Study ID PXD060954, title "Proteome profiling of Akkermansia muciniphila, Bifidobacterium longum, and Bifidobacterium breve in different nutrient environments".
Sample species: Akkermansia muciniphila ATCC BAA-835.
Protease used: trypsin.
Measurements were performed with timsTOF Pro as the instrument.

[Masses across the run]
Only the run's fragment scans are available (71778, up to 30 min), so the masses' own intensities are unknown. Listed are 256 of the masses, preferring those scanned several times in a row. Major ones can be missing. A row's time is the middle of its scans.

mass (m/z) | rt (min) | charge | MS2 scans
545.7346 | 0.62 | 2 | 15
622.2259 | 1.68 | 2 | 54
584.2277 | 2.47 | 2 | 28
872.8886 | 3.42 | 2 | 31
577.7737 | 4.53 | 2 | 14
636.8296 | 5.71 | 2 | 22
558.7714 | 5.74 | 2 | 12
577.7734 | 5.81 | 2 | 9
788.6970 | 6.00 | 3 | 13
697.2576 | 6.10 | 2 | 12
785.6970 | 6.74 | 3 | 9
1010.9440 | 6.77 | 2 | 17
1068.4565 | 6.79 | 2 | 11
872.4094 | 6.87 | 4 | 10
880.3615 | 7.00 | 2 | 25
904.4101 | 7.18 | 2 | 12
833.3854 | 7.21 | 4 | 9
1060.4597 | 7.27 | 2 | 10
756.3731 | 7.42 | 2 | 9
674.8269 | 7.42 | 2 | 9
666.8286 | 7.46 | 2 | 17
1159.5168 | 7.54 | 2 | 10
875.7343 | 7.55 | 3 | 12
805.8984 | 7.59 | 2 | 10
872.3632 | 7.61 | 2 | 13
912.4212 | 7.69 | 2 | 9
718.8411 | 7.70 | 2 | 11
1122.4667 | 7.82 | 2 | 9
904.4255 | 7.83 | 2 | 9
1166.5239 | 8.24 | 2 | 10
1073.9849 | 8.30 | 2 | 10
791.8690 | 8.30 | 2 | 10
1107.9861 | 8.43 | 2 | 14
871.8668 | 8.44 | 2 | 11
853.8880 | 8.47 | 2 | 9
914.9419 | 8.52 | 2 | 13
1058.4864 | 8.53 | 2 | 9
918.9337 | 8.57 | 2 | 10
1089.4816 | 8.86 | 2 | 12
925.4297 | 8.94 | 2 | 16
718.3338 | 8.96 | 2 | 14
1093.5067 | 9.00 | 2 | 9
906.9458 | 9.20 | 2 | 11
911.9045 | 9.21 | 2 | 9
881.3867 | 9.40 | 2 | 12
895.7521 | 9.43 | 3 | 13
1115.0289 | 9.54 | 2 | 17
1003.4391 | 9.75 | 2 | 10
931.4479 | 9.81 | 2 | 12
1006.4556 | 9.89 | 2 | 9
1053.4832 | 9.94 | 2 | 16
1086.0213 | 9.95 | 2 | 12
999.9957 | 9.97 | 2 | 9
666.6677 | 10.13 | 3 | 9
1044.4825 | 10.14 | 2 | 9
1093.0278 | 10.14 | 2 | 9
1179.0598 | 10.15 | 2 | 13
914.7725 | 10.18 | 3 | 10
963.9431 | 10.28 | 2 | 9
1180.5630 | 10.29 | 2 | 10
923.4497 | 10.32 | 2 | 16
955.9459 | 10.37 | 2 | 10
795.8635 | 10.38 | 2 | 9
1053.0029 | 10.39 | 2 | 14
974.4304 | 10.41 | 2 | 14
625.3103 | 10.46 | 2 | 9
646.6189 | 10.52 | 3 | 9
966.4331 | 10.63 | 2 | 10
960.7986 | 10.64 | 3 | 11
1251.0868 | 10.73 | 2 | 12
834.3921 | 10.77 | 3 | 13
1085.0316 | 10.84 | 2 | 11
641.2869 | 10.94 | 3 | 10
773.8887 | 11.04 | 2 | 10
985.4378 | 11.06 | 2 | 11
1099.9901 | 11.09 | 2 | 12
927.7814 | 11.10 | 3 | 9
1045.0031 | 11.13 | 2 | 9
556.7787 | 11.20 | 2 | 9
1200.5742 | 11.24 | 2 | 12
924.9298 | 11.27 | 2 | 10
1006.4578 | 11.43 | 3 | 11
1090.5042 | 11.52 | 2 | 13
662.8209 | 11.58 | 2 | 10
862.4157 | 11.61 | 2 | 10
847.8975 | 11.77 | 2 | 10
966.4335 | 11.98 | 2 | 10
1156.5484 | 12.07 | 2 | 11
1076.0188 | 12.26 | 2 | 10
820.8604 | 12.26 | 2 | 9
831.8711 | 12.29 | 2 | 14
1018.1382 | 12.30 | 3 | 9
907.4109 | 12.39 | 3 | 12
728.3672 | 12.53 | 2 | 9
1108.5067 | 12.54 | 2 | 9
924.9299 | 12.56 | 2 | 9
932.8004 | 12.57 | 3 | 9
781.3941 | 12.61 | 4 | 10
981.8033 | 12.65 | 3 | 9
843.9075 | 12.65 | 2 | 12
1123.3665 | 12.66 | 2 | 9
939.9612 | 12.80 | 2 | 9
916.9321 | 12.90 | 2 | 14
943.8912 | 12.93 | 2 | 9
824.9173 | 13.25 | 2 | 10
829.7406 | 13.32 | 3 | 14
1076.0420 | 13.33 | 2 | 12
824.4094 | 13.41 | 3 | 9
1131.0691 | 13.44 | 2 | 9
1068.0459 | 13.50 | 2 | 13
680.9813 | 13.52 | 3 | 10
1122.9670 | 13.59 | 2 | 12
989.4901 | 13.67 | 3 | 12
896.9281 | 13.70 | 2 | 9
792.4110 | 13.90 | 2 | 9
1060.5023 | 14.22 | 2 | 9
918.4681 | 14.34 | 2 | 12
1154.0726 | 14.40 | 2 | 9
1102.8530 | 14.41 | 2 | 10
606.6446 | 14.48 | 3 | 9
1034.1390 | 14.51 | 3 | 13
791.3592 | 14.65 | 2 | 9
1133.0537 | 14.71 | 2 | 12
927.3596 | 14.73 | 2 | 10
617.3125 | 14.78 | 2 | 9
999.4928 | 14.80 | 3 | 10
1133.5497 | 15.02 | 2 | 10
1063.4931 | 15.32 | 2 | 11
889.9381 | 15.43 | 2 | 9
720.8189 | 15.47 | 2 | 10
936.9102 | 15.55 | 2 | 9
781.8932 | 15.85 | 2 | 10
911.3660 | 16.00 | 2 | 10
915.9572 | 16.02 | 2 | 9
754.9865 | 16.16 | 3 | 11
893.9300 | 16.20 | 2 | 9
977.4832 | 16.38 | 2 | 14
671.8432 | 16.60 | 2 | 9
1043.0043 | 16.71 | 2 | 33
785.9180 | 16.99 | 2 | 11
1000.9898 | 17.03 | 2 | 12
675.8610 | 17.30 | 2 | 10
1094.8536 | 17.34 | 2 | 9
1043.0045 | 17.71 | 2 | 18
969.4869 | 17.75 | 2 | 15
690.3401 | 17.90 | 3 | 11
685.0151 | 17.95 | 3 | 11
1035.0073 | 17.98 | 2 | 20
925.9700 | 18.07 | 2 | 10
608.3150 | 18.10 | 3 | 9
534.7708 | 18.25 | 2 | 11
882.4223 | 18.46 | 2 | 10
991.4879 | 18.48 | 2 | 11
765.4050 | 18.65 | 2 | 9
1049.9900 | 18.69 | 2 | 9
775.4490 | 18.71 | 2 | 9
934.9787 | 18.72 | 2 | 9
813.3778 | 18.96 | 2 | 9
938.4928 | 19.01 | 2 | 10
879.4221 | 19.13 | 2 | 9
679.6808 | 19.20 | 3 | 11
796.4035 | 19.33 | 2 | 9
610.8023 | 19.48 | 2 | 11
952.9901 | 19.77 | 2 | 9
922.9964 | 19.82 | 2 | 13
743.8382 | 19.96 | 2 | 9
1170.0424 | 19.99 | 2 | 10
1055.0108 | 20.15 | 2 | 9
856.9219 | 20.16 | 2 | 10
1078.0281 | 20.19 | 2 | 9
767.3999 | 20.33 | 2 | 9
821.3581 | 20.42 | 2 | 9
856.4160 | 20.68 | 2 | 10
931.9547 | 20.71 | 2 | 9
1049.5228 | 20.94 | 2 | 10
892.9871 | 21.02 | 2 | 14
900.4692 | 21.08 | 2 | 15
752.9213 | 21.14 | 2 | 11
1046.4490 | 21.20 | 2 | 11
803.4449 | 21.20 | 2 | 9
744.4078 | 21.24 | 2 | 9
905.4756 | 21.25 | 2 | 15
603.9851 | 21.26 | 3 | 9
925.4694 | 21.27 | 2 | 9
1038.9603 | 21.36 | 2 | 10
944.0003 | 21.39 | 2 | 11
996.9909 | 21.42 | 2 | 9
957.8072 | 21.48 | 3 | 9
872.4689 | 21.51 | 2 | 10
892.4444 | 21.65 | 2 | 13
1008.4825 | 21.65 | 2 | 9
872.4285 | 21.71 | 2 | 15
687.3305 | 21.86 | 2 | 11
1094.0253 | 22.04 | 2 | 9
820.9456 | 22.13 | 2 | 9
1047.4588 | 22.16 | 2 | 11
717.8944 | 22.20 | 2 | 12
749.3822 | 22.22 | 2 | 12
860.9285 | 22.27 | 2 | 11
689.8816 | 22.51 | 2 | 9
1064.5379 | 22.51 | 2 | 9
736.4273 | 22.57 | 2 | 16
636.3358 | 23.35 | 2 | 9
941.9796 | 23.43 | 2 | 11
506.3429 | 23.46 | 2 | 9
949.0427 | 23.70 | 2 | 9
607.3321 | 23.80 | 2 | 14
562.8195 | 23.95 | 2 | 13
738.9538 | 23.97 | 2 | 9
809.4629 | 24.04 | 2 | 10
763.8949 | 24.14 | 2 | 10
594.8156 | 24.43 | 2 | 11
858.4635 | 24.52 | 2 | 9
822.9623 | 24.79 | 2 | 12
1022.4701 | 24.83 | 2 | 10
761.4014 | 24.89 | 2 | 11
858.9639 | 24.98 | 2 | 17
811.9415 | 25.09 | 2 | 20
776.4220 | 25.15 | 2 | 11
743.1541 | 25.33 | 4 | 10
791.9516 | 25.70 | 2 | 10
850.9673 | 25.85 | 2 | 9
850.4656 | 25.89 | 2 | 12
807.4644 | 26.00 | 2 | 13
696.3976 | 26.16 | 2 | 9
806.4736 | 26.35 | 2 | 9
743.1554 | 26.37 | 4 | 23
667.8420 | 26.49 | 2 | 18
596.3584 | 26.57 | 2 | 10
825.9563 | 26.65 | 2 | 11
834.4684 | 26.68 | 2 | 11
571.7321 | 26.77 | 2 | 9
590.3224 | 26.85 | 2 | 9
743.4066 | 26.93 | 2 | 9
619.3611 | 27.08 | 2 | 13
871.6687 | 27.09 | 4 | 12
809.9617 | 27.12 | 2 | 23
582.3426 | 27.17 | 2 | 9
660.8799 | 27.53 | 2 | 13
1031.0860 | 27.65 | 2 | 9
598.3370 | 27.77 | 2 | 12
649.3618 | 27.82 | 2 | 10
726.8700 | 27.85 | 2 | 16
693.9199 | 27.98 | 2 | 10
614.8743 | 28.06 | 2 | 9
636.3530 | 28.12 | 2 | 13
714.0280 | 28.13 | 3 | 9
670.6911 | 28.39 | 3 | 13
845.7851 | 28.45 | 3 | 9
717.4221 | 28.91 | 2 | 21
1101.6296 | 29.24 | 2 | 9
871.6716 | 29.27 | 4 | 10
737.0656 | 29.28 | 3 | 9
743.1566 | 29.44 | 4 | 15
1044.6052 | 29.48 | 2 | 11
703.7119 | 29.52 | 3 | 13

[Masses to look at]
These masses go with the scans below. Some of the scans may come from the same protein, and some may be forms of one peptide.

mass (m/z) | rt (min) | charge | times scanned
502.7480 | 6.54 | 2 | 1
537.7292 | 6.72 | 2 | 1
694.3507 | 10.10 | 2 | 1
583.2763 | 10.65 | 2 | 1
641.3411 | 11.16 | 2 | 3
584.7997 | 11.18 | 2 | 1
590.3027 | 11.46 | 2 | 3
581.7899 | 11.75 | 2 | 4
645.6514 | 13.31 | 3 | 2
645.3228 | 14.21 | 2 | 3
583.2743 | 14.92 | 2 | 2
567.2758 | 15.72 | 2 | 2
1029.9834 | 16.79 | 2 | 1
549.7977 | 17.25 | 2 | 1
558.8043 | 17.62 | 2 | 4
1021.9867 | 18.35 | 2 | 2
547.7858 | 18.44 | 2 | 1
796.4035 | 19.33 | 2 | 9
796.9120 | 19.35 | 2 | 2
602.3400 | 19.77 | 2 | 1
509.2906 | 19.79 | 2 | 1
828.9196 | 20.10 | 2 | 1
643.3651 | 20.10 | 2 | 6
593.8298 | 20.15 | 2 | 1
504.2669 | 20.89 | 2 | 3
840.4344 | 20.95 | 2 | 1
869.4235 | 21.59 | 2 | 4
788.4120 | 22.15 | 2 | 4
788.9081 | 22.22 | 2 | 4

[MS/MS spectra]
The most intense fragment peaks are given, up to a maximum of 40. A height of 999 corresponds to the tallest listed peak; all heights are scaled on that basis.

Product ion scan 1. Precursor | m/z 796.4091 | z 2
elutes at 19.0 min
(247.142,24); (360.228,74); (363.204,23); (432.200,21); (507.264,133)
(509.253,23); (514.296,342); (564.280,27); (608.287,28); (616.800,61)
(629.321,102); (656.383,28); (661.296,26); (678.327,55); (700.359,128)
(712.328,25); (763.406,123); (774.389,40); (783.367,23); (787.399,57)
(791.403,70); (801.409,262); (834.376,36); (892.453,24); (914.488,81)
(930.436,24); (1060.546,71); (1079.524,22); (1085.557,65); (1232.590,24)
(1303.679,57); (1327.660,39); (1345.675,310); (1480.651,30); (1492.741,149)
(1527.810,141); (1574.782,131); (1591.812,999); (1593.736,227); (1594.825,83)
Peak annotations: 514.296 (y4) | 629.321 (y5) | 700.359 (y6) | 801.409 (y7) | 914.488 (y8) | 1085.557 (y10) | 1232.590 (y11) | 616.800 (y11++) | 1345.675 (y12) | 1492.741 (y13) | 247.142 (b2) | 360.228 (b3) | 507.264 (b4) | 564.280 (b5) | 678.327 (b6) | 791.403 (b7) | 892.453 (b8) | 608.287 (y11-NH3++) | 1327.660 (y12-H2O) | 661.296 (b6-NH3) | 774.389 (b7-NH3) | 787.399 (p-H2O++) | 1591.812 (p)
Top hit: VFLM(ox)GNLTADPELR
Probability: 0.99

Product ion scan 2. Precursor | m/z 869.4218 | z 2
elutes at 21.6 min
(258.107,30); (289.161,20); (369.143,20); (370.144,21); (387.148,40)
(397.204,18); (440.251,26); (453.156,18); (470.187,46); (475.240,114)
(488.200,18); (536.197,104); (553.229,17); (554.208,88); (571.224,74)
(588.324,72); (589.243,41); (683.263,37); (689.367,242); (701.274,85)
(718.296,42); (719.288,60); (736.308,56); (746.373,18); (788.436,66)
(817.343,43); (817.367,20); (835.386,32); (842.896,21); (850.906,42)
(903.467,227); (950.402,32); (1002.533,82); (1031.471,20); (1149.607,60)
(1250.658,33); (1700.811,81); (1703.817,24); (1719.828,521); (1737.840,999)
Peak annotations: 289.161 (y2) | 475.240 (y3) | 588.324 (y4) | 689.367 (y5) | 788.436 (y6) | 903.467 (y7) | 1002.533 (y8) | 1149.607 (y9) | 1250.658 (y10) | 258.107 (b2) | 387.148 (b3) | 488.200 (b4) | 589.243 (b5) | 736.308 (b6) | 835.386 (b7) | 950.402 (b8) | 369.143 (b3-H2O) | 470.187 (b4-H2O) | 571.224 (b5-H2O) | 718.296 (b6-H2O) | 719.288 (b6-NH3) | 817.367 (b7-H2O) | 1031.471 (b9-H2O) | 1737.840 (p)
Top hit: QEETTFVDVTLWNR
Probability: 0.99

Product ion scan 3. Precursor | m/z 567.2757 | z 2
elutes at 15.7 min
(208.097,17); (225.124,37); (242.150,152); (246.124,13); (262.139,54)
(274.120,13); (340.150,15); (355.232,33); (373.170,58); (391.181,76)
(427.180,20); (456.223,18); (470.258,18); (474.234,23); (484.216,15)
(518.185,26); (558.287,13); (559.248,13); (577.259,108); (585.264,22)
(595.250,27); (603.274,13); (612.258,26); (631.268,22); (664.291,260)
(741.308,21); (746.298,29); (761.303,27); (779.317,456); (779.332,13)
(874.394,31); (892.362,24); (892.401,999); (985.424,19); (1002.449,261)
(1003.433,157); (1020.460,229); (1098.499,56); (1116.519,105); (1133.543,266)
Peak annotations: 262.139 (y2) | 391.181 (y3) | 577.259 (y4) | 664.291 (y5) | 779.317 (y6) | 892.401 (y7) | 1020.460 (y8) | 242.150 (b2) | 355.232 (b3) | 470.258 (b4) | 373.170 (y3-H2O) | 559.248 (y4-H2O) | 761.303 (y6-H2O) | 874.394 (y7-H2O) | 1002.449 (y8-H2O) | 1003.433 (y8-NH3) | 225.124 (b2-NH3) | 1133.543 (p) | 518.185 (internal DSWE)
Top hit: LQLDSWEDK
Probability: 0.99

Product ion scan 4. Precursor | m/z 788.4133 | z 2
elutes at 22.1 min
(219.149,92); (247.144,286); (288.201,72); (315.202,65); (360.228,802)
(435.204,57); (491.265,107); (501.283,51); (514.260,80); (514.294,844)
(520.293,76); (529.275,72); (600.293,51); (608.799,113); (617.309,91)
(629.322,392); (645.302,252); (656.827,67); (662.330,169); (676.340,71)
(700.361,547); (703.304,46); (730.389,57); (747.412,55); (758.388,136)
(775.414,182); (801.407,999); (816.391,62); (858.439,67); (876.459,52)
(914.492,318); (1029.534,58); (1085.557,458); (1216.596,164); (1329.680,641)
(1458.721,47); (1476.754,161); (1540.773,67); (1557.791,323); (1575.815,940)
Relative to scan 1, the neutral mass is about 15.99 Da lighter. Shared peaks include that scan's b2, b3, y4, y5, y6, y7, y8 and y10. Moved by the same mass: that scan's b4 to 491.265, b6 to 662.330, b7 to 775.414, b8 to 876.459, y11 to 1216.596.
Peak annotations: 288.201 (y2) | 514.294 (y4) | 629.322 (y5) | 700.361 (y6) | 801.407 (y7) | 914.492 (y8) | 1085.557 (y10) | 1216.596 (y11) | 608.799 (y11++) | 1329.680 (y12) | 1476.754 (y13) | 247.144 (b2) | 360.228 (b3) | 491.265 (b4) | 662.330 (b6) | 775.414 (b7) | 876.459 (b8) | 600.293 (y11-NH3++) | 656.827 (y12-NH3++) | 1458.721 (y13-H2O) | 645.302 (b6-NH3) | 758.388 (b7-NH3) | 219.149 (a2) | 1575.815 (p)
Top hit: VFLMGNLTADPELR
Probability: 0.99

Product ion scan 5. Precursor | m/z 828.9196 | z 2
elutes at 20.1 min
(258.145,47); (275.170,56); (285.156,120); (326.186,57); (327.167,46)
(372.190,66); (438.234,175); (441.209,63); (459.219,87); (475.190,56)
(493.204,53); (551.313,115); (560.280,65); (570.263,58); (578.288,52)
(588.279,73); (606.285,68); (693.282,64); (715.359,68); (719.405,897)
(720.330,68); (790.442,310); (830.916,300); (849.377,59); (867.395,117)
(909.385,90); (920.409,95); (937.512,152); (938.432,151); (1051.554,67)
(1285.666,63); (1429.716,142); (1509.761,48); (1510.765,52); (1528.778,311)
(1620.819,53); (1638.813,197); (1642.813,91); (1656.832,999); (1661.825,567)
Peak annotations: 275.170 (y2) | 438.234 (y3) | 551.313 (y4) | 719.405 (y6) | 790.442 (y7) | 937.512 (y8) | 1051.554 (y9) | 1285.666 (y11) | 1429.716 (y13) | 715.359 (y13++) | 1528.778 (y14) | 285.156 (b4) | 372.190 (b5) | 459.219 (b6) | 606.285 (b7) | 720.330 (b8) | 867.395 (b9) | 938.432 (b10) | 258.145 (y2-NH3) | 1510.765 (y14-H2O) | 441.209 (b6-H2O) | 588.279 (b7-H2O) | 849.377 (b9-H2O) | 920.409 (b10-H2O) | 578.288 (a7) | 1656.832 (p)
Top hit: GAVGSSFNFAPALYQK
Probability: 0.99

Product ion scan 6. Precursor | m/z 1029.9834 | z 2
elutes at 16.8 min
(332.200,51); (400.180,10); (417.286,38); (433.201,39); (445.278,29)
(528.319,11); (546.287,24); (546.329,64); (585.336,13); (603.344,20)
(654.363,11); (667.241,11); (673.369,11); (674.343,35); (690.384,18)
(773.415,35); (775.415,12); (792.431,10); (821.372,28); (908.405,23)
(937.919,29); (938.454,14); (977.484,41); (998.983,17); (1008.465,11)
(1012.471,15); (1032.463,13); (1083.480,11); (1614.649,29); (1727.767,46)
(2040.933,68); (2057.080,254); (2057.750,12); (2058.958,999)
Peak annotations: 433.201 (y3) | 546.287 (y4) | 674.343 (y5) | 821.372 (y6) | 908.405 (y7) | 1727.767 (y16) | 937.919 (y17++) | 332.200 (b3) | 445.278 (b4) | 546.329 (b5) | 603.344 (b6) | 690.384 (b7) | 977.484 (b10) | 528.319 (b5-H2O) | 585.336 (b6-H2O) | 773.415 (b8-H2O) | 417.286 (a4) | 2058.958 (p)
Top hit: LAFITGSTGESSSM(ox)QLEER
Probability: 0.99

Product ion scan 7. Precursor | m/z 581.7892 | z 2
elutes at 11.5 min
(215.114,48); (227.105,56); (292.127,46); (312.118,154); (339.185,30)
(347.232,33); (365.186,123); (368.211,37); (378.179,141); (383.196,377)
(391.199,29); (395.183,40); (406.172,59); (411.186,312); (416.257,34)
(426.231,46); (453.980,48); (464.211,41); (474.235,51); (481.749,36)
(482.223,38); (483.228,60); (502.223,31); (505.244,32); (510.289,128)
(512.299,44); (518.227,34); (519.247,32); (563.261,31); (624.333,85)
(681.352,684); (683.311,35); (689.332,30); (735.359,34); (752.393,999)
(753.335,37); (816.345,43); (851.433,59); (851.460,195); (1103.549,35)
Peak annotations: 347.232 (y3) | 510.289 (y4) | 624.333 (y5) | 681.352 (y6) | 752.393 (y7) | 851.460 (y8) | 426.231 (y8++) | 312.118 (b3) | 411.186 (b4) | 482.223 (b5) | 816.345 (b8) | 735.359 (y7-NH3) | 481.749 (y9-H2O++) | 464.211 (b5-H2O) | 391.199 (internal NYL) | 406.172 (internal AGNY)
Top hit: (pyro)-QAEVAGNYLSK
Probability: 0.99

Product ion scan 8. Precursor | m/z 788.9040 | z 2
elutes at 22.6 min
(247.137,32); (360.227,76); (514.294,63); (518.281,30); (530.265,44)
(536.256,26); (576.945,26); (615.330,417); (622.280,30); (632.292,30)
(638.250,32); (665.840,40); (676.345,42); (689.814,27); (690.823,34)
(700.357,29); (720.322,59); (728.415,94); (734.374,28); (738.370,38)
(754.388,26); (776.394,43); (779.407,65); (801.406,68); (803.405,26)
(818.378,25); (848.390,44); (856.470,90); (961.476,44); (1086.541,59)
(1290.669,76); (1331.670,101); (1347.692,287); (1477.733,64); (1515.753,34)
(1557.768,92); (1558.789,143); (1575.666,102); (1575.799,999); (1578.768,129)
Relative to scan 4, this peptide measures about 0.98 Da heavier. Shared peaks include scan 4's b3, y4, y6 and y7. Moved by the same mass: scan 4's b7 to 776.394, y10 to 1086.541, y13 to 1477.733.
Peak annotations: 514.294 (y4) | 700.357 (y6) | 801.406 (y7) | 1086.541 (y10) | 665.840 (y12++) | 1477.733 (y13) | 360.227 (b3) | 776.394 (b7)
Top hit: VFLMGN(deam)LTADPELR
Probability: 0.85

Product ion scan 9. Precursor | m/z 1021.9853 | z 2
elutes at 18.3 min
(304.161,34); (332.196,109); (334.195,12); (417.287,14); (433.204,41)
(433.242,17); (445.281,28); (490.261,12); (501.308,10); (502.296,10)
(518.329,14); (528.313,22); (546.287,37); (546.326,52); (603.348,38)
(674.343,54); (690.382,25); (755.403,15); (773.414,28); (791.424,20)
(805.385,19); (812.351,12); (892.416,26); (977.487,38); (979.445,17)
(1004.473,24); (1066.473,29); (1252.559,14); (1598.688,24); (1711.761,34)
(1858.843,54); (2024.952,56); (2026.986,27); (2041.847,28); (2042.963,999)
Relative to scan 6, this peptide measures about 16.00 Da lighter. Recurring here: that scan's b4, b5, b6, b7, b10, y3, y4 and y5. Shifted by that mass: scan 6's y6 to 805.385, y7 to 892.416, y16 to 1711.761.
Peak annotations: 304.161 (y2) | 433.204 (y3) | 546.287 (y4) | 674.343 (y5) | 805.385 (y6) | 892.416 (y7) | 979.445 (y8) | 1066.473 (y9) | 1252.559 (y11) | 1598.688 (y15) | 1711.761 (y16) | 1858.843 (y17) | 332.196 (b3) | 445.281 (b4) | 546.326 (b5) | 603.348 (b6) | 690.382 (b7) | 791.424 (b8) | 977.487 (b10) | 528.313 (b5-H2O) | 773.414 (b8-H2O) | 417.287 (a4) | 518.329 (a5) | 2042.963 (p) | 433.242 (internal AFIT)
Top hit: LAFITGSTGESSSMQLEER
Probability: 0.99

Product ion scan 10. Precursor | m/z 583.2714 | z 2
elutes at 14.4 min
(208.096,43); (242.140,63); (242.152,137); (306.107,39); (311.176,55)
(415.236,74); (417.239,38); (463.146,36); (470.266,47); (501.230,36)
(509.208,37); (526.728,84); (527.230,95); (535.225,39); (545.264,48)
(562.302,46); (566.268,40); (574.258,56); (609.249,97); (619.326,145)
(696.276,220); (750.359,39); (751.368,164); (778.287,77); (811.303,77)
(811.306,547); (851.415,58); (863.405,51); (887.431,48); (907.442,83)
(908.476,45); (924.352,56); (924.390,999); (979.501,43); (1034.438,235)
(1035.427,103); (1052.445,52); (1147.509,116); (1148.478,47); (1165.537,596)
Relative to scan 3, the neutral mass is about 31.99 Da heavier. Recurring here: that scan's b2 and b4. Shifted by that mass: scan 3's y4 to 609.249, y5 to 696.276, y6 to 811.306, y7 to 924.390, y8 to 1052.445.
Peak annotations: 609.249 (y4) | 696.276 (y5) | 811.306 (y6) | 924.390 (y7) | 1052.445 (y8) | 526.728 (y8++) | 242.152 (b2) | 470.266 (b4) | 1034.438 (y8-H2O) | 1035.427 (y8-NH3) | 574.258 (p-H2O++) | 1165.537 (p) | 306.107 (internal SW(diox)) | 463.146 (internal W(diox)ED) | 527.230 (y8++ 13C)
Top hit: LQLDSW(diox)EDK
Probability: 0.85

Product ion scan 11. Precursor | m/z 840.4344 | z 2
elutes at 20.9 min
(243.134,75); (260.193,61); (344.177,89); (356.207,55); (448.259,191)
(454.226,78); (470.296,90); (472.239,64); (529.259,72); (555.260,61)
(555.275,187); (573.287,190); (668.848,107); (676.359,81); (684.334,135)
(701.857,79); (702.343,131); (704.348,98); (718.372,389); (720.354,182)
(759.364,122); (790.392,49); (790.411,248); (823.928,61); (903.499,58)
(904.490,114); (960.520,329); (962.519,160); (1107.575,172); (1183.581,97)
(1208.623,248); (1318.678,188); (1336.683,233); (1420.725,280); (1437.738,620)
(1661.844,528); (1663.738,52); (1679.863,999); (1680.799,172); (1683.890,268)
Peak annotations: 260.193 (y2) | 448.259 (y4) | 676.359 (y6) | 790.411 (y7) | 903.499 (y8) | 960.520 (y9) | 1107.575 (y10) | 1208.623 (y11) | 1336.683 (y12) | 668.848 (y12++) | 1437.738 (y13) | 243.134 (b2) | 344.177 (b3) | 472.239 (b4) | 573.287 (b5) | 720.354 (b6) | 1318.678 (y12-H2O) | 1420.725 (y13-NH3) | 454.226 (b4-H2O) | 555.275 (b5-H2O) | 702.343 (b6-H2O) | 759.364 (b7-H2O) | 1679.863 (p)
Top hit: EITQTFGLNEVGMIK
Probability: 0.99

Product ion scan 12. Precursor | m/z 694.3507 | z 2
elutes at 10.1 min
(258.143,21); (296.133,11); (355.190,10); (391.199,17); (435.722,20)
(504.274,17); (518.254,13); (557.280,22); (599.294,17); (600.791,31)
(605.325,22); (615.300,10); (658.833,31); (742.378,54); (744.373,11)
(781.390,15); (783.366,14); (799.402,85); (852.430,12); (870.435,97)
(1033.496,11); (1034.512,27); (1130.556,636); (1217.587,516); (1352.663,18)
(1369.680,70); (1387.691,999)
Peak annotations: 391.199 (y3) | 504.274 (y4) | 605.325 (y5) | 742.378 (y6) | 799.402 (y7) | 870.435 (y8) | 435.722 (y8++) | 1033.496 (y9) | 1130.556 (y10) | 1217.587 (y11) | 658.833 (y12++) | 258.143 (b3) | 355.190 (b4) | 518.254 (b5) | 783.366 (b8) | 781.390 (y7-H2O) | 852.430 (y8-H2O) | 600.791 (y11-NH3++) | 1387.691 (p) | 296.133 (internal GHT)
Top hit: AVSPYAGHTLSER
Probability: 0.99

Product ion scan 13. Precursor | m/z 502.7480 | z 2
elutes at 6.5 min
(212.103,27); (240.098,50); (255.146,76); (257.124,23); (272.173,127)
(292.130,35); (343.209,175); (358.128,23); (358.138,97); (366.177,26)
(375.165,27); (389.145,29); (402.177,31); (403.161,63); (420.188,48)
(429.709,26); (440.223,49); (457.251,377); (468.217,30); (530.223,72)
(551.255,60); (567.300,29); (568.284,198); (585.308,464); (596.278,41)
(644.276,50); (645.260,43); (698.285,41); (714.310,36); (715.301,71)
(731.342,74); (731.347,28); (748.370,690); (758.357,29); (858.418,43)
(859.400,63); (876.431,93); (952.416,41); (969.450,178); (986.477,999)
Peak annotations: 272.173 (y2) | 343.209 (y3) | 457.251 (y4) | 585.308 (y5) | 748.370 (y6) | 876.431 (y7) | 257.124 (b2) | 420.188 (b3) | 255.146 (y2-NH3) | 440.223 (y4-NH3) | 568.284 (y5-NH3) | 731.347 (y6-NH3) | 366.177 (y6-NH3++) | 859.400 (y7-NH3) | 240.098 (b2-NH3) | 402.177 (b3-H2O) | 403.161 (b3-NH3) | 644.276 (b5-H2O) | 645.260 (b5-NH3) | 292.130 (internal QY)
Top hit: QQYQNAPR
Probability: 0.99

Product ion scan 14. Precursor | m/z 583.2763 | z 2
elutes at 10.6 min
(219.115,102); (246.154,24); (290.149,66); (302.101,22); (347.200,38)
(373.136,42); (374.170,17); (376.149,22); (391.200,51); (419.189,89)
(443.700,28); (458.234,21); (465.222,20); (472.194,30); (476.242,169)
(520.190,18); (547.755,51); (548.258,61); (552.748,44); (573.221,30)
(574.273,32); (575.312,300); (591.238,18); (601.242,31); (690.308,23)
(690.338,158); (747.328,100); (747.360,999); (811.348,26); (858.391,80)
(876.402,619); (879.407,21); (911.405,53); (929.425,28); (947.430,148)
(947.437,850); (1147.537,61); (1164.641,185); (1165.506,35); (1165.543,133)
Peak annotations: 246.154 (y2) | 347.200 (y3) | 476.242 (y4) | 575.312 (y5) | 690.338 (y6) | 747.360 (y7) | 876.402 (y8) | 947.437 (y9) | 547.755 (y10++) | 219.115 (b2) | 290.149 (b3) | 419.189 (b4) | 591.238 (b6) | 690.308 (b7) | 458.234 (y4-H2O) | 858.391 (y8-H2O) | 929.425 (y9-H2O) | 465.222 (y9-H2O++) | 573.221 (b6-H2O) | 574.273 (p-H2O++) | 1165.543 (p) | 373.136 (internal AEGD) | 548.258 (y10++ 13C)
Top hit: AFAEGDVETAR
Probability: 0.99

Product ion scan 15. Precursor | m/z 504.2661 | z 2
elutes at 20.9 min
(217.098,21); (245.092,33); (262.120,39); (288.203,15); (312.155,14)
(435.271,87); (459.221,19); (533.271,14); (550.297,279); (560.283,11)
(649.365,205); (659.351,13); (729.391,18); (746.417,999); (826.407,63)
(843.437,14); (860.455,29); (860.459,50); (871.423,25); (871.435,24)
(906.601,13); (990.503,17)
Peak annotations: 288.203 (y2) | 435.271 (y3) | 550.297 (y4) | 649.365 (y5) | 746.417 (y6) | 860.459 (y7) | 262.120 (b2) | 533.271 (y4-NH3) | 729.391 (y6-NH3) | 843.437 (y7-NH3) | 245.092 (b2-NH3) | 312.155 (internal PVD) | 459.221 (internal PVDF)
Top hit: FNPVDFIR
Probability: 0.99

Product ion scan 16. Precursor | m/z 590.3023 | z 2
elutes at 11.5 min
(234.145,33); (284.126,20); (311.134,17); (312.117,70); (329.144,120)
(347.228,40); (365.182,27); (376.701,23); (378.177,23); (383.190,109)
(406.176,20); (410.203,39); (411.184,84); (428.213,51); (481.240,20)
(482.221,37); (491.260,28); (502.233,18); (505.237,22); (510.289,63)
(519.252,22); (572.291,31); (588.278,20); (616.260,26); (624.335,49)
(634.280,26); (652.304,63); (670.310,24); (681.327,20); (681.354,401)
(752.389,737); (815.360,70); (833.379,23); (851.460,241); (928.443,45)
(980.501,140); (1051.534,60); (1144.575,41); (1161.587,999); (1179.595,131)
Relative to scan 7, the neutral mass is about 17.03 Da heavier. Shared peaks include scan 7's y3, y4, y5, y6, y7 and y8. Moved by the same mass: that scan's b3 to 329.144, b4 to 428.213, b8 to 833.379.
Peak annotations: 234.145 (y2) | 347.228 (y3) | 510.289 (y4) | 624.335 (y5) | 681.354 (y6) | 752.389 (y7) | 376.701 (y7++) | 851.460 (y8) | 980.501 (y9) | 1051.534 (y10) | 329.144 (b3) | 428.213 (b4) | 670.310 (b7) | 833.379 (b8) | 311.134 (b3-H2O) | 312.117 (b3-NH3) | 410.203 (b4-H2O) | 411.184 (b4-NH3) | 481.240 (b5-H2O) | 482.221 (b5-NH3) | 652.304 (b7-H2O) | 815.360 (b8-H2O) | 928.443 (b9-H2O) | 1179.595 (p)
Top hit: QAEVAGNYLSK
Probability: 0.99

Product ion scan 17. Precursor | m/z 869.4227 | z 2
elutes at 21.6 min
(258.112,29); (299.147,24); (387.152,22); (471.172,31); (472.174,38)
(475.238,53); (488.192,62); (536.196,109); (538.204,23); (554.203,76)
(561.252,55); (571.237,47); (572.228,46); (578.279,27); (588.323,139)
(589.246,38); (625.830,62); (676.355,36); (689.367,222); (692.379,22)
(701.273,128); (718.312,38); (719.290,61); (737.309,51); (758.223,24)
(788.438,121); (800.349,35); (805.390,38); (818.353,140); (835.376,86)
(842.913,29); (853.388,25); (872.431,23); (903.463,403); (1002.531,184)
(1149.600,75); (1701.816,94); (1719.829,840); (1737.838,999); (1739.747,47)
The same precursor as scan 2 and at about the same time. Shared peaks include that scan's b7, y3, y4, y5, y6, y7, y8 and y9.
Peak annotations: 475.238 (y3) | 588.323 (y4) | 689.367 (y5) | 788.438 (y6) | 903.463 (y7) | 1002.531 (y8) | 1149.600 (y9) | 625.830 (y10++) | 676.355 (y11++) | 805.390 (y13++) | 258.112 (b2) | 387.152 (b3) | 488.192 (b4) | 589.246 (b5) | 835.376 (b7) | 471.172 (b4-NH3) | 571.237 (b5-H2O) | 572.228 (b5-NH3) | 718.312 (b6-H2O) | 719.290 (b6-NH3) | 818.353 (b7-NH3) | 561.252 (a5) | 1737.838 (p)
Top hit: QEETTFVDVTLWNR
Probability: 0.99

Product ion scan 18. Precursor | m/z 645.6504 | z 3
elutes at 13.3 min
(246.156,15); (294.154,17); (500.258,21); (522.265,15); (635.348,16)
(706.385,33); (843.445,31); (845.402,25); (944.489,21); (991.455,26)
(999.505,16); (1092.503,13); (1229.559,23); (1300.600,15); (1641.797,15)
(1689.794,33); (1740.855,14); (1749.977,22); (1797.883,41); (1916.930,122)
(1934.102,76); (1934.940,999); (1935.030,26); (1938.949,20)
Peak annotations: 246.156 (y2) | 991.455 (y9) | 1092.503 (y10) | 1229.559 (y11) | 1300.600 (y12) | 1641.797 (y15) | 1740.855 (y16) | 1797.883 (y17) | 294.154 (b3) | 522.265 (b5) | 635.348 (b6) | 706.385 (b7) | 843.445 (b8) | 944.489 (b9) | 1689.794 (b16) | 845.402 (b16++) | 1934.940 (p)
Top hit: HGVEVIAHTGSNSVWDAR
Probability: 0.99

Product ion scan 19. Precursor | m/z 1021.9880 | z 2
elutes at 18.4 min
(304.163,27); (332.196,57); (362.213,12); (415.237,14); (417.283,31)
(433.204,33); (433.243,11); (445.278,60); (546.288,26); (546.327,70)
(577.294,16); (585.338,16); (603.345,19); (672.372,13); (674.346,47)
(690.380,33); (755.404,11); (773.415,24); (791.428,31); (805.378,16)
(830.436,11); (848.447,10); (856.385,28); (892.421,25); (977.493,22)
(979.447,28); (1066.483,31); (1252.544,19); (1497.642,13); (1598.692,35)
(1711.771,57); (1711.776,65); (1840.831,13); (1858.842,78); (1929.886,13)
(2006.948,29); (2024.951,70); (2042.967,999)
Same precursor as scan 9 and at about the same time. Shared peaks include scan 9's y6, y7, y8, y9, y11, y15, y16 and y17.
Peak annotations: 304.163 (y2) | 433.204 (y3) | 546.288 (y4) | 674.346 (y5) | 805.378 (y6) | 892.421 (y7) | 979.447 (y8) | 1066.483 (y9) | 1252.544 (y11) | 1497.642 (y14) | 1598.692 (y15) | 1711.776 (y16) | 856.385 (y16++) | 1858.842 (y17) | 1929.886 (y18) | 332.196 (b3) | 445.278 (b4) | 546.327 (b5) | 603.345 (b6) | 690.380 (b7) | 791.428 (b8) | 848.447 (b9) | 977.493 (b10) | 1840.831 (y17-H2O) | 585.338 (b6-H2O) | 672.372 (b7-H2O) | 773.415 (b8-H2O) | 830.436 (b9-H2O) | 417.283 (a4) | 2042.967 (p) | 433.243 (internal AFIT)
Top hit: LAFITGSTGESSSMQLEER
Probability: 0.99

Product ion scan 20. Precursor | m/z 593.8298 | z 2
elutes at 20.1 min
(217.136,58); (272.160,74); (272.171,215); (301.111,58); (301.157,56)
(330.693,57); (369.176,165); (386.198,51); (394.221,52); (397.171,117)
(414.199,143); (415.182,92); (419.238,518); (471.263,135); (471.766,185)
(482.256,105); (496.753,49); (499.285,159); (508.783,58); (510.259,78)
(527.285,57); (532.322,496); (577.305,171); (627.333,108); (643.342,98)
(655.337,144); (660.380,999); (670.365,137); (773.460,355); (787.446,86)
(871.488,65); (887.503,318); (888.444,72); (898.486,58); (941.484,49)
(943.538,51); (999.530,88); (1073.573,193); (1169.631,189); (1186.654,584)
Peak annotations: 272.171 (y2) | 419.238 (y3) | 532.322 (y4) | 660.380 (y5) | 330.693 (y5++) | 773.460 (y6) | 887.503 (y7) | 508.783 (y8++) | 1073.573 (y9) | 414.199 (b4) | 527.285 (b5) | 655.337 (b6) | 999.530 (y8-NH3) | 397.171 (b4-NH3) | 510.259 (b5-NH3) | 272.160 (a3) | 499.285 (a5) | 1186.654 (p) | 301.111 (internal GEN)
Top hit: IGENIQLFPR
Probability: 0.99

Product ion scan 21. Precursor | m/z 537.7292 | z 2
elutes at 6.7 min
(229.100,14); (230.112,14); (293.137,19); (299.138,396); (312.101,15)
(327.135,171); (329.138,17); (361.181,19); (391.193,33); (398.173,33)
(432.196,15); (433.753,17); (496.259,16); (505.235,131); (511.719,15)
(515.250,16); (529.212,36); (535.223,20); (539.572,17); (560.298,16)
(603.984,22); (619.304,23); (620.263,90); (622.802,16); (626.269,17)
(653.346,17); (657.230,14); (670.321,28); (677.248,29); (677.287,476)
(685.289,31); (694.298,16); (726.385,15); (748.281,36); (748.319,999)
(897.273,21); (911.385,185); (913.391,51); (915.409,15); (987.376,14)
Peak annotations: 391.193 (y3) | 505.235 (y4) | 620.263 (y5) | 677.287 (y6) | 748.319 (y7) | 911.385 (y8) | 327.135 (b2) | 398.173 (b3) | 299.138 (a2) | 529.212 (p-NH3++)
Top hit: YYAGDNSER
Probability: 0.99

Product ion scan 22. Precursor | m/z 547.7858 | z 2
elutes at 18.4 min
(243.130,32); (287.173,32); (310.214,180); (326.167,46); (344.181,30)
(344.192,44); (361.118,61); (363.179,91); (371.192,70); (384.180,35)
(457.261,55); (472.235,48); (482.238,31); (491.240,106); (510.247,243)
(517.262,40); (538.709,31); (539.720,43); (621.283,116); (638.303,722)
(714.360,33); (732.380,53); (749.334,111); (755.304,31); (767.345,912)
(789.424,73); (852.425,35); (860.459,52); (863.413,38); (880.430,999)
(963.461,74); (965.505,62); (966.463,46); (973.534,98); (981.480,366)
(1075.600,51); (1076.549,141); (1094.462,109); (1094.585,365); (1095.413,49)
Peak annotations: 363.179 (y3) | 510.247 (y4) | 638.303 (y5) | 767.345 (y6) | 384.180 (y6++) | 880.430 (y7) | 981.480 (y8) | 491.240 (y8++) | 457.261 (b4) | 732.380 (b6) | 621.283 (y5-NH3) | 749.334 (y6-H2O) | 863.413 (y7-NH3) | 963.461 (y8-H2O) | 482.238 (y8-H2O++) | 310.214 (b3-H2O) | 326.167 (internal TLE-H2O) | 344.181 (internal TLE) | 371.192 (internal LEQ) | 472.235 (internal TLEQ)
Top hit: ITLEQFGMR
Probability: 0.99

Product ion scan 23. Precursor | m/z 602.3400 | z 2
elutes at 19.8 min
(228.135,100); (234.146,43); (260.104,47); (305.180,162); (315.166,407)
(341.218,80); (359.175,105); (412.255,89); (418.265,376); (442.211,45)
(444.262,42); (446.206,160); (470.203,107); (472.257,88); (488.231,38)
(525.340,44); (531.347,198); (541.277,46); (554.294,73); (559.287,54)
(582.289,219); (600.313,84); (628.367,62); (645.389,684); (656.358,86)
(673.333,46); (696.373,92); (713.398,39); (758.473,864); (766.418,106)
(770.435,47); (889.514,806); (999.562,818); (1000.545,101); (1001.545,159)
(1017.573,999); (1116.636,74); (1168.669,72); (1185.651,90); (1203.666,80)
Peak annotations: 234.146 (y2) | 305.180 (y3) | 418.265 (y4) | 531.347 (y5) | 645.389 (y6) | 758.473 (y7) | 889.514 (y8) | 1017.573 (y9) | 1116.636 (y10) | 315.166 (b3) | 446.206 (b4) | 559.287 (b5) | 673.333 (b6) | 628.367 (y6-NH3) | 999.562 (y9-H2O) | 1000.545 (y9-NH3) | 541.277 (b5-H2O) | 1203.666 (p) | 228.135 (internal VQ) | 260.104 (internal QM) | 341.218 (internal INI) | 359.175 (internal VQM) | 412.255 (internal NILA) | 472.257 (internal VQMI)
Top hit: SVQMINILASK
Probability: 0.99

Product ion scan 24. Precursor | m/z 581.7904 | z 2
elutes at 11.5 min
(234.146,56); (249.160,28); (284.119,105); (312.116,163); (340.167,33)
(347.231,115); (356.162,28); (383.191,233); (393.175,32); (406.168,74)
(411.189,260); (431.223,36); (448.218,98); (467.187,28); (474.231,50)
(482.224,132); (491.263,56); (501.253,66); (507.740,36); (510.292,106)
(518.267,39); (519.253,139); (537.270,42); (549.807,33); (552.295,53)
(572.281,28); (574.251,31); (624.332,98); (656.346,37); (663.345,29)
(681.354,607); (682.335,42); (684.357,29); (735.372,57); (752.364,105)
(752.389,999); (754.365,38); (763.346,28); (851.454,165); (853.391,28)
The same precursor as scan 7 and at about the same time. Recurring here: scan 7's b4, b5, y3, y4, y5, y6, y7 and y8.
Peak annotations: 234.146 (y2) | 347.231 (y3) | 510.292 (y4) | 624.332 (y5) | 681.354 (y6) | 752.389 (y7) | 851.454 (y8) | 312.116 (b3) | 411.189 (b4) | 482.224 (b5) | 663.345 (y6-H2O) | 735.372 (y7-NH3) | 393.175 (b4-H2O) | 284.119 (a3) | 383.191 (a4) | 406.168 (internal AGNY) | 448.218 (internal GNYL)
Top hit: (pyro)-QAEVAGNYLSK
Probability: 0.99

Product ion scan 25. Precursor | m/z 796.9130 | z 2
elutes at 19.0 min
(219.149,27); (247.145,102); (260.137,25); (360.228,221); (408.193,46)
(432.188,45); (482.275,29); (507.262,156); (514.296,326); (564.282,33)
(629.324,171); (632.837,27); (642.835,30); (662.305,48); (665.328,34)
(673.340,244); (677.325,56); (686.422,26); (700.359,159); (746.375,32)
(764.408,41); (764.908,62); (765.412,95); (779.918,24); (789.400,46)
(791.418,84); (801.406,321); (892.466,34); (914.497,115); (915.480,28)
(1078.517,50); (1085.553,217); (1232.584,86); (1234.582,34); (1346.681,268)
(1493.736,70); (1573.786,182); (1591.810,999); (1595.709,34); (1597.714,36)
Peak annotations: 514.296 (y4) | 629.324 (y5) | 700.359 (y6) | 801.406 (y7) | 914.497 (y8) | 1085.553 (y10) | 1232.584 (y11) | 673.340 (y12++) | 247.145 (b2) | 360.228 (b3) | 507.262 (b4) | 564.282 (b5) | 791.418 (b7) | 892.466 (b8) | 1078.517 (b10) | 219.149 (a2) | 764.408 (p-CH4SO++) | 1591.810 (p) | 408.193 (internal FLM(ox)) | 432.188 (internal LM(ox)GN) | 764.908 (p-CH4SO++ 13C) | 765.412 (p-CH4SO++ 13C2)
Top hit: VFLM(ox)GNLTADPELR with an M+1 precursor
Probability: 0.99

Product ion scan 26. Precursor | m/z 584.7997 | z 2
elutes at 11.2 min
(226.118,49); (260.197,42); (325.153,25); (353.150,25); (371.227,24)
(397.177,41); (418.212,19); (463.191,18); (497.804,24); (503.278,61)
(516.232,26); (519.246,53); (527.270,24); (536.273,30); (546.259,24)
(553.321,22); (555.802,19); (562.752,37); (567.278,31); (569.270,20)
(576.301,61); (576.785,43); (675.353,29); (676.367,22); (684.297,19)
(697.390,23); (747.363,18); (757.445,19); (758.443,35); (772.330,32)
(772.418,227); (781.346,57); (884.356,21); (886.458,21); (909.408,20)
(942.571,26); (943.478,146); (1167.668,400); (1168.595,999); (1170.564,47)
Peak annotations: 260.197 (y2) | 503.278 (y4) | 772.418 (y7) | 886.458 (y8) | 943.478 (y9) | 536.273 (y10++) | 226.118 (b2) | 397.177 (b4) | 781.346 (b8) | 909.408 (b9) | 371.227 (y3-NH3) | 527.270 (y10-H2O++) | 1168.595 (p)
Top hit: PQGNPTADQLK
Probability: 0.99

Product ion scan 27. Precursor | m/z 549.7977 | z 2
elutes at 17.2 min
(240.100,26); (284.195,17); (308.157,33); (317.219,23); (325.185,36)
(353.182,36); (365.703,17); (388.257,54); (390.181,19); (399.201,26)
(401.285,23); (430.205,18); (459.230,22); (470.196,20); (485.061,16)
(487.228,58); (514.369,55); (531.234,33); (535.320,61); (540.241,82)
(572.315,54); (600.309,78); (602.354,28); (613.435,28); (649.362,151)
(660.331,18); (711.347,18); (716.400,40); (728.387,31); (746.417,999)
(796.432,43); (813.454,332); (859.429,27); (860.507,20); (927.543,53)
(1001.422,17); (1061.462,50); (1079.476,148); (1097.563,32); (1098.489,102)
Peak annotations: 317.219 (y3) | 388.257 (y4) | 535.320 (y5) | 649.362 (y6) | 325.185 (y6++) | 746.417 (y7) | 240.100 (b2) | 353.182 (b3) | 711.347 (b6) | 430.205 (internal PNFA) | 487.228 (internal PNFAG)
Top hit: (pyro)-EQIPNFAGIK
Probability: 0.70

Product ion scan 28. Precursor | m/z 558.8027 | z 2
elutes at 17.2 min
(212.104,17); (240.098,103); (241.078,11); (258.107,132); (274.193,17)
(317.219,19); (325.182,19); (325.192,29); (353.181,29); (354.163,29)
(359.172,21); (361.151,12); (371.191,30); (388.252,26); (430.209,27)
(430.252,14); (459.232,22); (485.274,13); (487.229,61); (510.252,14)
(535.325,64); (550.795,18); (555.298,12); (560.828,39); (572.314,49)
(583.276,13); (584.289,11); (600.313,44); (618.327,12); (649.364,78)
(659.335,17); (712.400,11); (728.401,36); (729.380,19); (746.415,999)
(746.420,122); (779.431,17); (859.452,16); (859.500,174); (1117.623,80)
Peak annotations: 317.219 (y3) | 388.252 (y4) | 535.325 (y5) | 649.364 (y6) | 325.192 (y6++) | 746.420 (y7) | 859.500 (y8) | 430.252 (y8++) | 258.107 (b2) | 371.191 (b3) | 729.380 (y7-NH3) | 240.098 (b2-H2O) | 241.078 (b2-NH3) | 353.181 (b3-H2O) | 354.163 (b3-NH3) | 359.172 (internal PNF) | 430.209 (internal PNFA) | 487.229 (internal PNFAG) | 600.313 (internal PNFAGI)
Top hit: EQIPNFAGIK
Probability: 0.99

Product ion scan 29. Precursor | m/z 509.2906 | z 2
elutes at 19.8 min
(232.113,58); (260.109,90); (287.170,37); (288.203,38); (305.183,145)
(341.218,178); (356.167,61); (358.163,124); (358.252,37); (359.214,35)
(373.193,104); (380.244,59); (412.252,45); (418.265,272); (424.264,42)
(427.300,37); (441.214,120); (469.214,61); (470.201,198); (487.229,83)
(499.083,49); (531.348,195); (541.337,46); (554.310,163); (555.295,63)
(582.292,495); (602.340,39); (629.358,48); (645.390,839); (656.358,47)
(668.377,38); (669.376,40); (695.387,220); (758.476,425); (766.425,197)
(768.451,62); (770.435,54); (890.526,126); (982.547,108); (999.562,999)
Against scan 23, this peptide measures about 186.10 Da lighter. The peaks in common include that scan's y3, y4, y5, y6 and y7. Shifted by that mass: scan 23's b4 to 260.109 (b2 here), b5 to 373.193 (b3 here), b6 to 487.229 (b4 here).
Peak annotations: 305.183 (y3) | 418.265 (y4) | 531.348 (y5) | 645.390 (y6) | 758.476 (y7) | 260.109 (b2) | 373.193 (b3) | 487.229 (b4) | 287.170 (y3-H2O) | 356.167 (b3-NH3) | 469.214 (b4-H2O) | 470.201 (b4-NH3) | 695.387 (b6-H2O) | 766.425 (b7-H2O) | 232.113 (a2) | 341.218 (internal INI) | 412.252 (internal NILA)
Top hit: QMINILASK
Probability: 0.99

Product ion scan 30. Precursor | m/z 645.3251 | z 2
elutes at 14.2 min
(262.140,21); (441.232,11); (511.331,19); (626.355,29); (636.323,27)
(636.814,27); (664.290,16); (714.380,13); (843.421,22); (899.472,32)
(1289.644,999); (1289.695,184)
Relative to scan 3, the neutral mass is about 156.10 Da heavier. Recurring here: scan 3's y2 and y5. Shifted by that mass: that scan's b3 to 511.331 (b4 here), b4 to 626.355 (b5 here).
Peak annotations: 262.140 (y2) | 664.290 (y5) | 511.331 (b4) | 626.355 (b5) | 899.472 (b7) | 441.232 (b7-H2O++) | 636.323 (p-H2O++) | 636.814 (p-NH3++) | 1289.644 (p)
Top hit: RLQLDSWEDK
Probability: 0.90

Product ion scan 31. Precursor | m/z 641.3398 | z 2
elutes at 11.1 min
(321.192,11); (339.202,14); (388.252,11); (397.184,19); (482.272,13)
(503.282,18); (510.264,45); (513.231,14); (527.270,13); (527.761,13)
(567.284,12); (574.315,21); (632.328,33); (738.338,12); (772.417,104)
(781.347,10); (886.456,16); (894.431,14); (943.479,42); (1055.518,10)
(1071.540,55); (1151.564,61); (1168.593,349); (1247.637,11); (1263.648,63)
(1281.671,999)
Compared with scan 26, the neutral mass is about 113.08 Da heavier. The peaks in common include scan 26's y4, y7, y8 and y9. Shifted by that mass: that scan's b2 to 339.202 (b3 here), b4 to 510.264 (b5 here), b8 to 894.431 (b9 here).
Peak annotations: 388.252 (y3) | 503.282 (y4) | 574.315 (y5) | 772.417 (y7) | 886.456 (y8) | 943.479 (y9) | 1071.540 (y10) | 1168.593 (y11) | 339.202 (b3) | 510.264 (b5) | 894.431 (b9) | 527.270 (y10-H2O++) | 527.761 (y10-NH3++) | 1151.564 (y11-NH3) | 321.192 (b3-H2O) | 482.272 (a5) | 632.328 (p-H2O++) | 1281.671 (p) | 397.184 (internal PQGN) | 513.231 (internal PTADQ)
Top hit: LPQGNPTADQLK
Probability: 0.99

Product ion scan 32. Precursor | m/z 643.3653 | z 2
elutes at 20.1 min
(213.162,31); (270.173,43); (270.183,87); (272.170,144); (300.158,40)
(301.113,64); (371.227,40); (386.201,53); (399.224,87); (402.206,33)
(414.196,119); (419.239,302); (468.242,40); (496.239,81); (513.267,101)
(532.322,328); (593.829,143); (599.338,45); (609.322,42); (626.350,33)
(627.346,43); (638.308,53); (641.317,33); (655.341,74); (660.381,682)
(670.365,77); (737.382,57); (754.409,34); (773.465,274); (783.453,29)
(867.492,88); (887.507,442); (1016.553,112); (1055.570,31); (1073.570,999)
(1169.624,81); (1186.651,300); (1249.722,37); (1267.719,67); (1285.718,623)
Compared with scan 20, the neutral mass is about 99.07 Da heavier. Recurring here: that scan's y2, y3, y4, y5, y6, y7 and y9. Moved by the same mass: that scan's b4 to 513.267 (b5 here), b5 to 626.350 (b6 here), b6 to 754.409 (b7 here).
Peak annotations: 272.170 (y2) | 419.239 (y3) | 532.322 (y4) | 660.381 (y5) | 773.465 (y6) | 887.507 (y7) | 1016.553 (y8) | 1073.570 (y9) | 1186.651 (y10) | 593.829 (y10++) | 213.162 (b2) | 270.183 (b3) | 399.224 (b4) | 513.267 (b5) | 626.350 (b6) | 754.409 (b7) | 867.492 (b8) | 1055.570 (y9-H2O) | 1169.624 (y10-NH3) | 496.239 (b5-NH3) | 609.322 (b6-NH3) | 737.382 (b7-NH3) | 371.227 (a4) | 1285.718 (p) | 301.113 (internal GEN) | 414.196 (internal IGEN)
Top hit: VIGENIQLFPR
Probability: 0.99

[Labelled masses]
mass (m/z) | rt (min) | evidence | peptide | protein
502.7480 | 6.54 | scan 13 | QQYQNAPR | Single-stranded DNA-binding protein (B2UN66)
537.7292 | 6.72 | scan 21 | YYAGDNSER | Single-stranded DNA-binding protein (B2UN66)
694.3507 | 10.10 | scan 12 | AVSPYAGHTLSER | phosphoglycolate phosphatase (B2UQ41)
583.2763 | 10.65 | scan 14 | AFAEGDVETAR | Dihydrodipicolinate synthetase (B2UNP3)
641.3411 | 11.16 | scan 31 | LPQGNPTADQLK | Dihydrodipicolinate synthetase (B2UNP3)
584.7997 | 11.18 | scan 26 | PQGNPTADQLK | Dihydrodipicolinate synthetase (B2UNP3)
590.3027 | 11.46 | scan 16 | QAEVAGNYLSK | Single-stranded DNA-binding protein (B2UN66)
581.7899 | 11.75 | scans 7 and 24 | (pyro)-QAEVAGNYLSK | Single-stranded DNA-binding protein (B2UN66)
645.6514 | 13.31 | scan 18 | HGVEVIAHTGSNSVWDAR | Dihydrodipicolinate synthetase (B2UNP3)
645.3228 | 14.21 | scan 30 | RLQLDSWEDK | Single-stranded DNA-binding protein (B2UN66)
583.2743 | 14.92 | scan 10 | LQLDSW(diox)EDK | Single-stranded DNA-binding protein (B2UN66)
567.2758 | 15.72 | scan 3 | LQLDSWEDK | Single-stranded DNA-binding protein (B2UN66)
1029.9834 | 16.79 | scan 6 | LAFITGSTGESSSM(ox)QLEER | Dihydrodipicolinate synthetase (B2UNP3)
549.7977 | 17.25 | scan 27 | (pyro)-EQIPNFAGIK (uncertain) | Dihydrodipicolinate synthetase (B2UNP3), if the peptide is right
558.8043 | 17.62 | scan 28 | EQIPNFAGIK | Dihydrodipicolinate synthetase (B2UNP3)
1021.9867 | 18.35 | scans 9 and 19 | LAFITGSTGESSSMQLEER | Dihydrodipicolinate synthetase (B2UNP3)
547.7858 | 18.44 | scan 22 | ITLEQFGMR | phosphoglycolate phosphatase (B2UQ41)
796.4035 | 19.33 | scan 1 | VFLM(ox)GNLTADPELR | Single-stranded DNA-binding protein (B2UN66)
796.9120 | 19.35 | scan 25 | VFLM(ox)GNLTADPELR with an M+1 precursor | Single-stranded DNA-binding protein (B2UN66)
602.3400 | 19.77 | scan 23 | SVQMINILASK | Dihydrodipicolinate synthetase (B2UNP3)
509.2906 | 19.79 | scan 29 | QMINILASK | Dihydrodipicolinate synthetase (B2UNP3)
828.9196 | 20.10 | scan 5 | GAVGSSFNFAPALYQK | Dihydrodipicolinate synthetase (B2UNP3)
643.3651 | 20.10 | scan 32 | VIGENIQLFPR | Single-stranded DNA-binding protein (B2UN66)
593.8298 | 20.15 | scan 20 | IGENIQLFPR | Single-stranded DNA-binding protein (B2UN66)
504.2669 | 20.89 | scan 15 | FNPVDFIR | Dihydrodipicolinate synthetase (B2UNP3)
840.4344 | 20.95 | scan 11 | EITQTFGLNEVGMIK | phosphoglycolate phosphatase (B2UQ41)
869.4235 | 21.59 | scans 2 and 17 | QEETTFVDVTLWNR | Single-stranded DNA-binding protein (B2UN66)
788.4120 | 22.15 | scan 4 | VFLMGNLTADPELR | Single-stranded DNA-binding protein (B2UN66)
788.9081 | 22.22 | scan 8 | VFLMGN(deam)LTADPELR | Single-stranded DNA-binding protein (B2UN66)

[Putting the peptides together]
- Scans 1, 2, 3, 4, 7, 8, 10, 13, 16, 17, 20, 21, 24, 25, 30 and 32: 9 peptides of Single-stranded DNA-binding protein (Amuc_1863, B2UN66). These scans cover residues 7-20, 38-71, 80-89, 100-110 and 122-129 of its 166 residues.
- Scans 5, 6, 9, 14, 15, 18, 19, 23, 26, 28, 29 and 31: 10 peptides of Dihydrodipicolinate synthetase (Amuc_1946, B2UNP3). These scans cover residues 43-61, 75-92, 151-158, 162-171, 210-225, 229-239, 245-255 and 277-288 of its 305 residues. Scan 27 may belong here too.
- Scans 11, 12 and 22: 3 peptides of phosphoglycolate phosphatase (Amuc_0740, B2UQ41). These scans cover residues 27-54 and 113-121 of its 212 residues.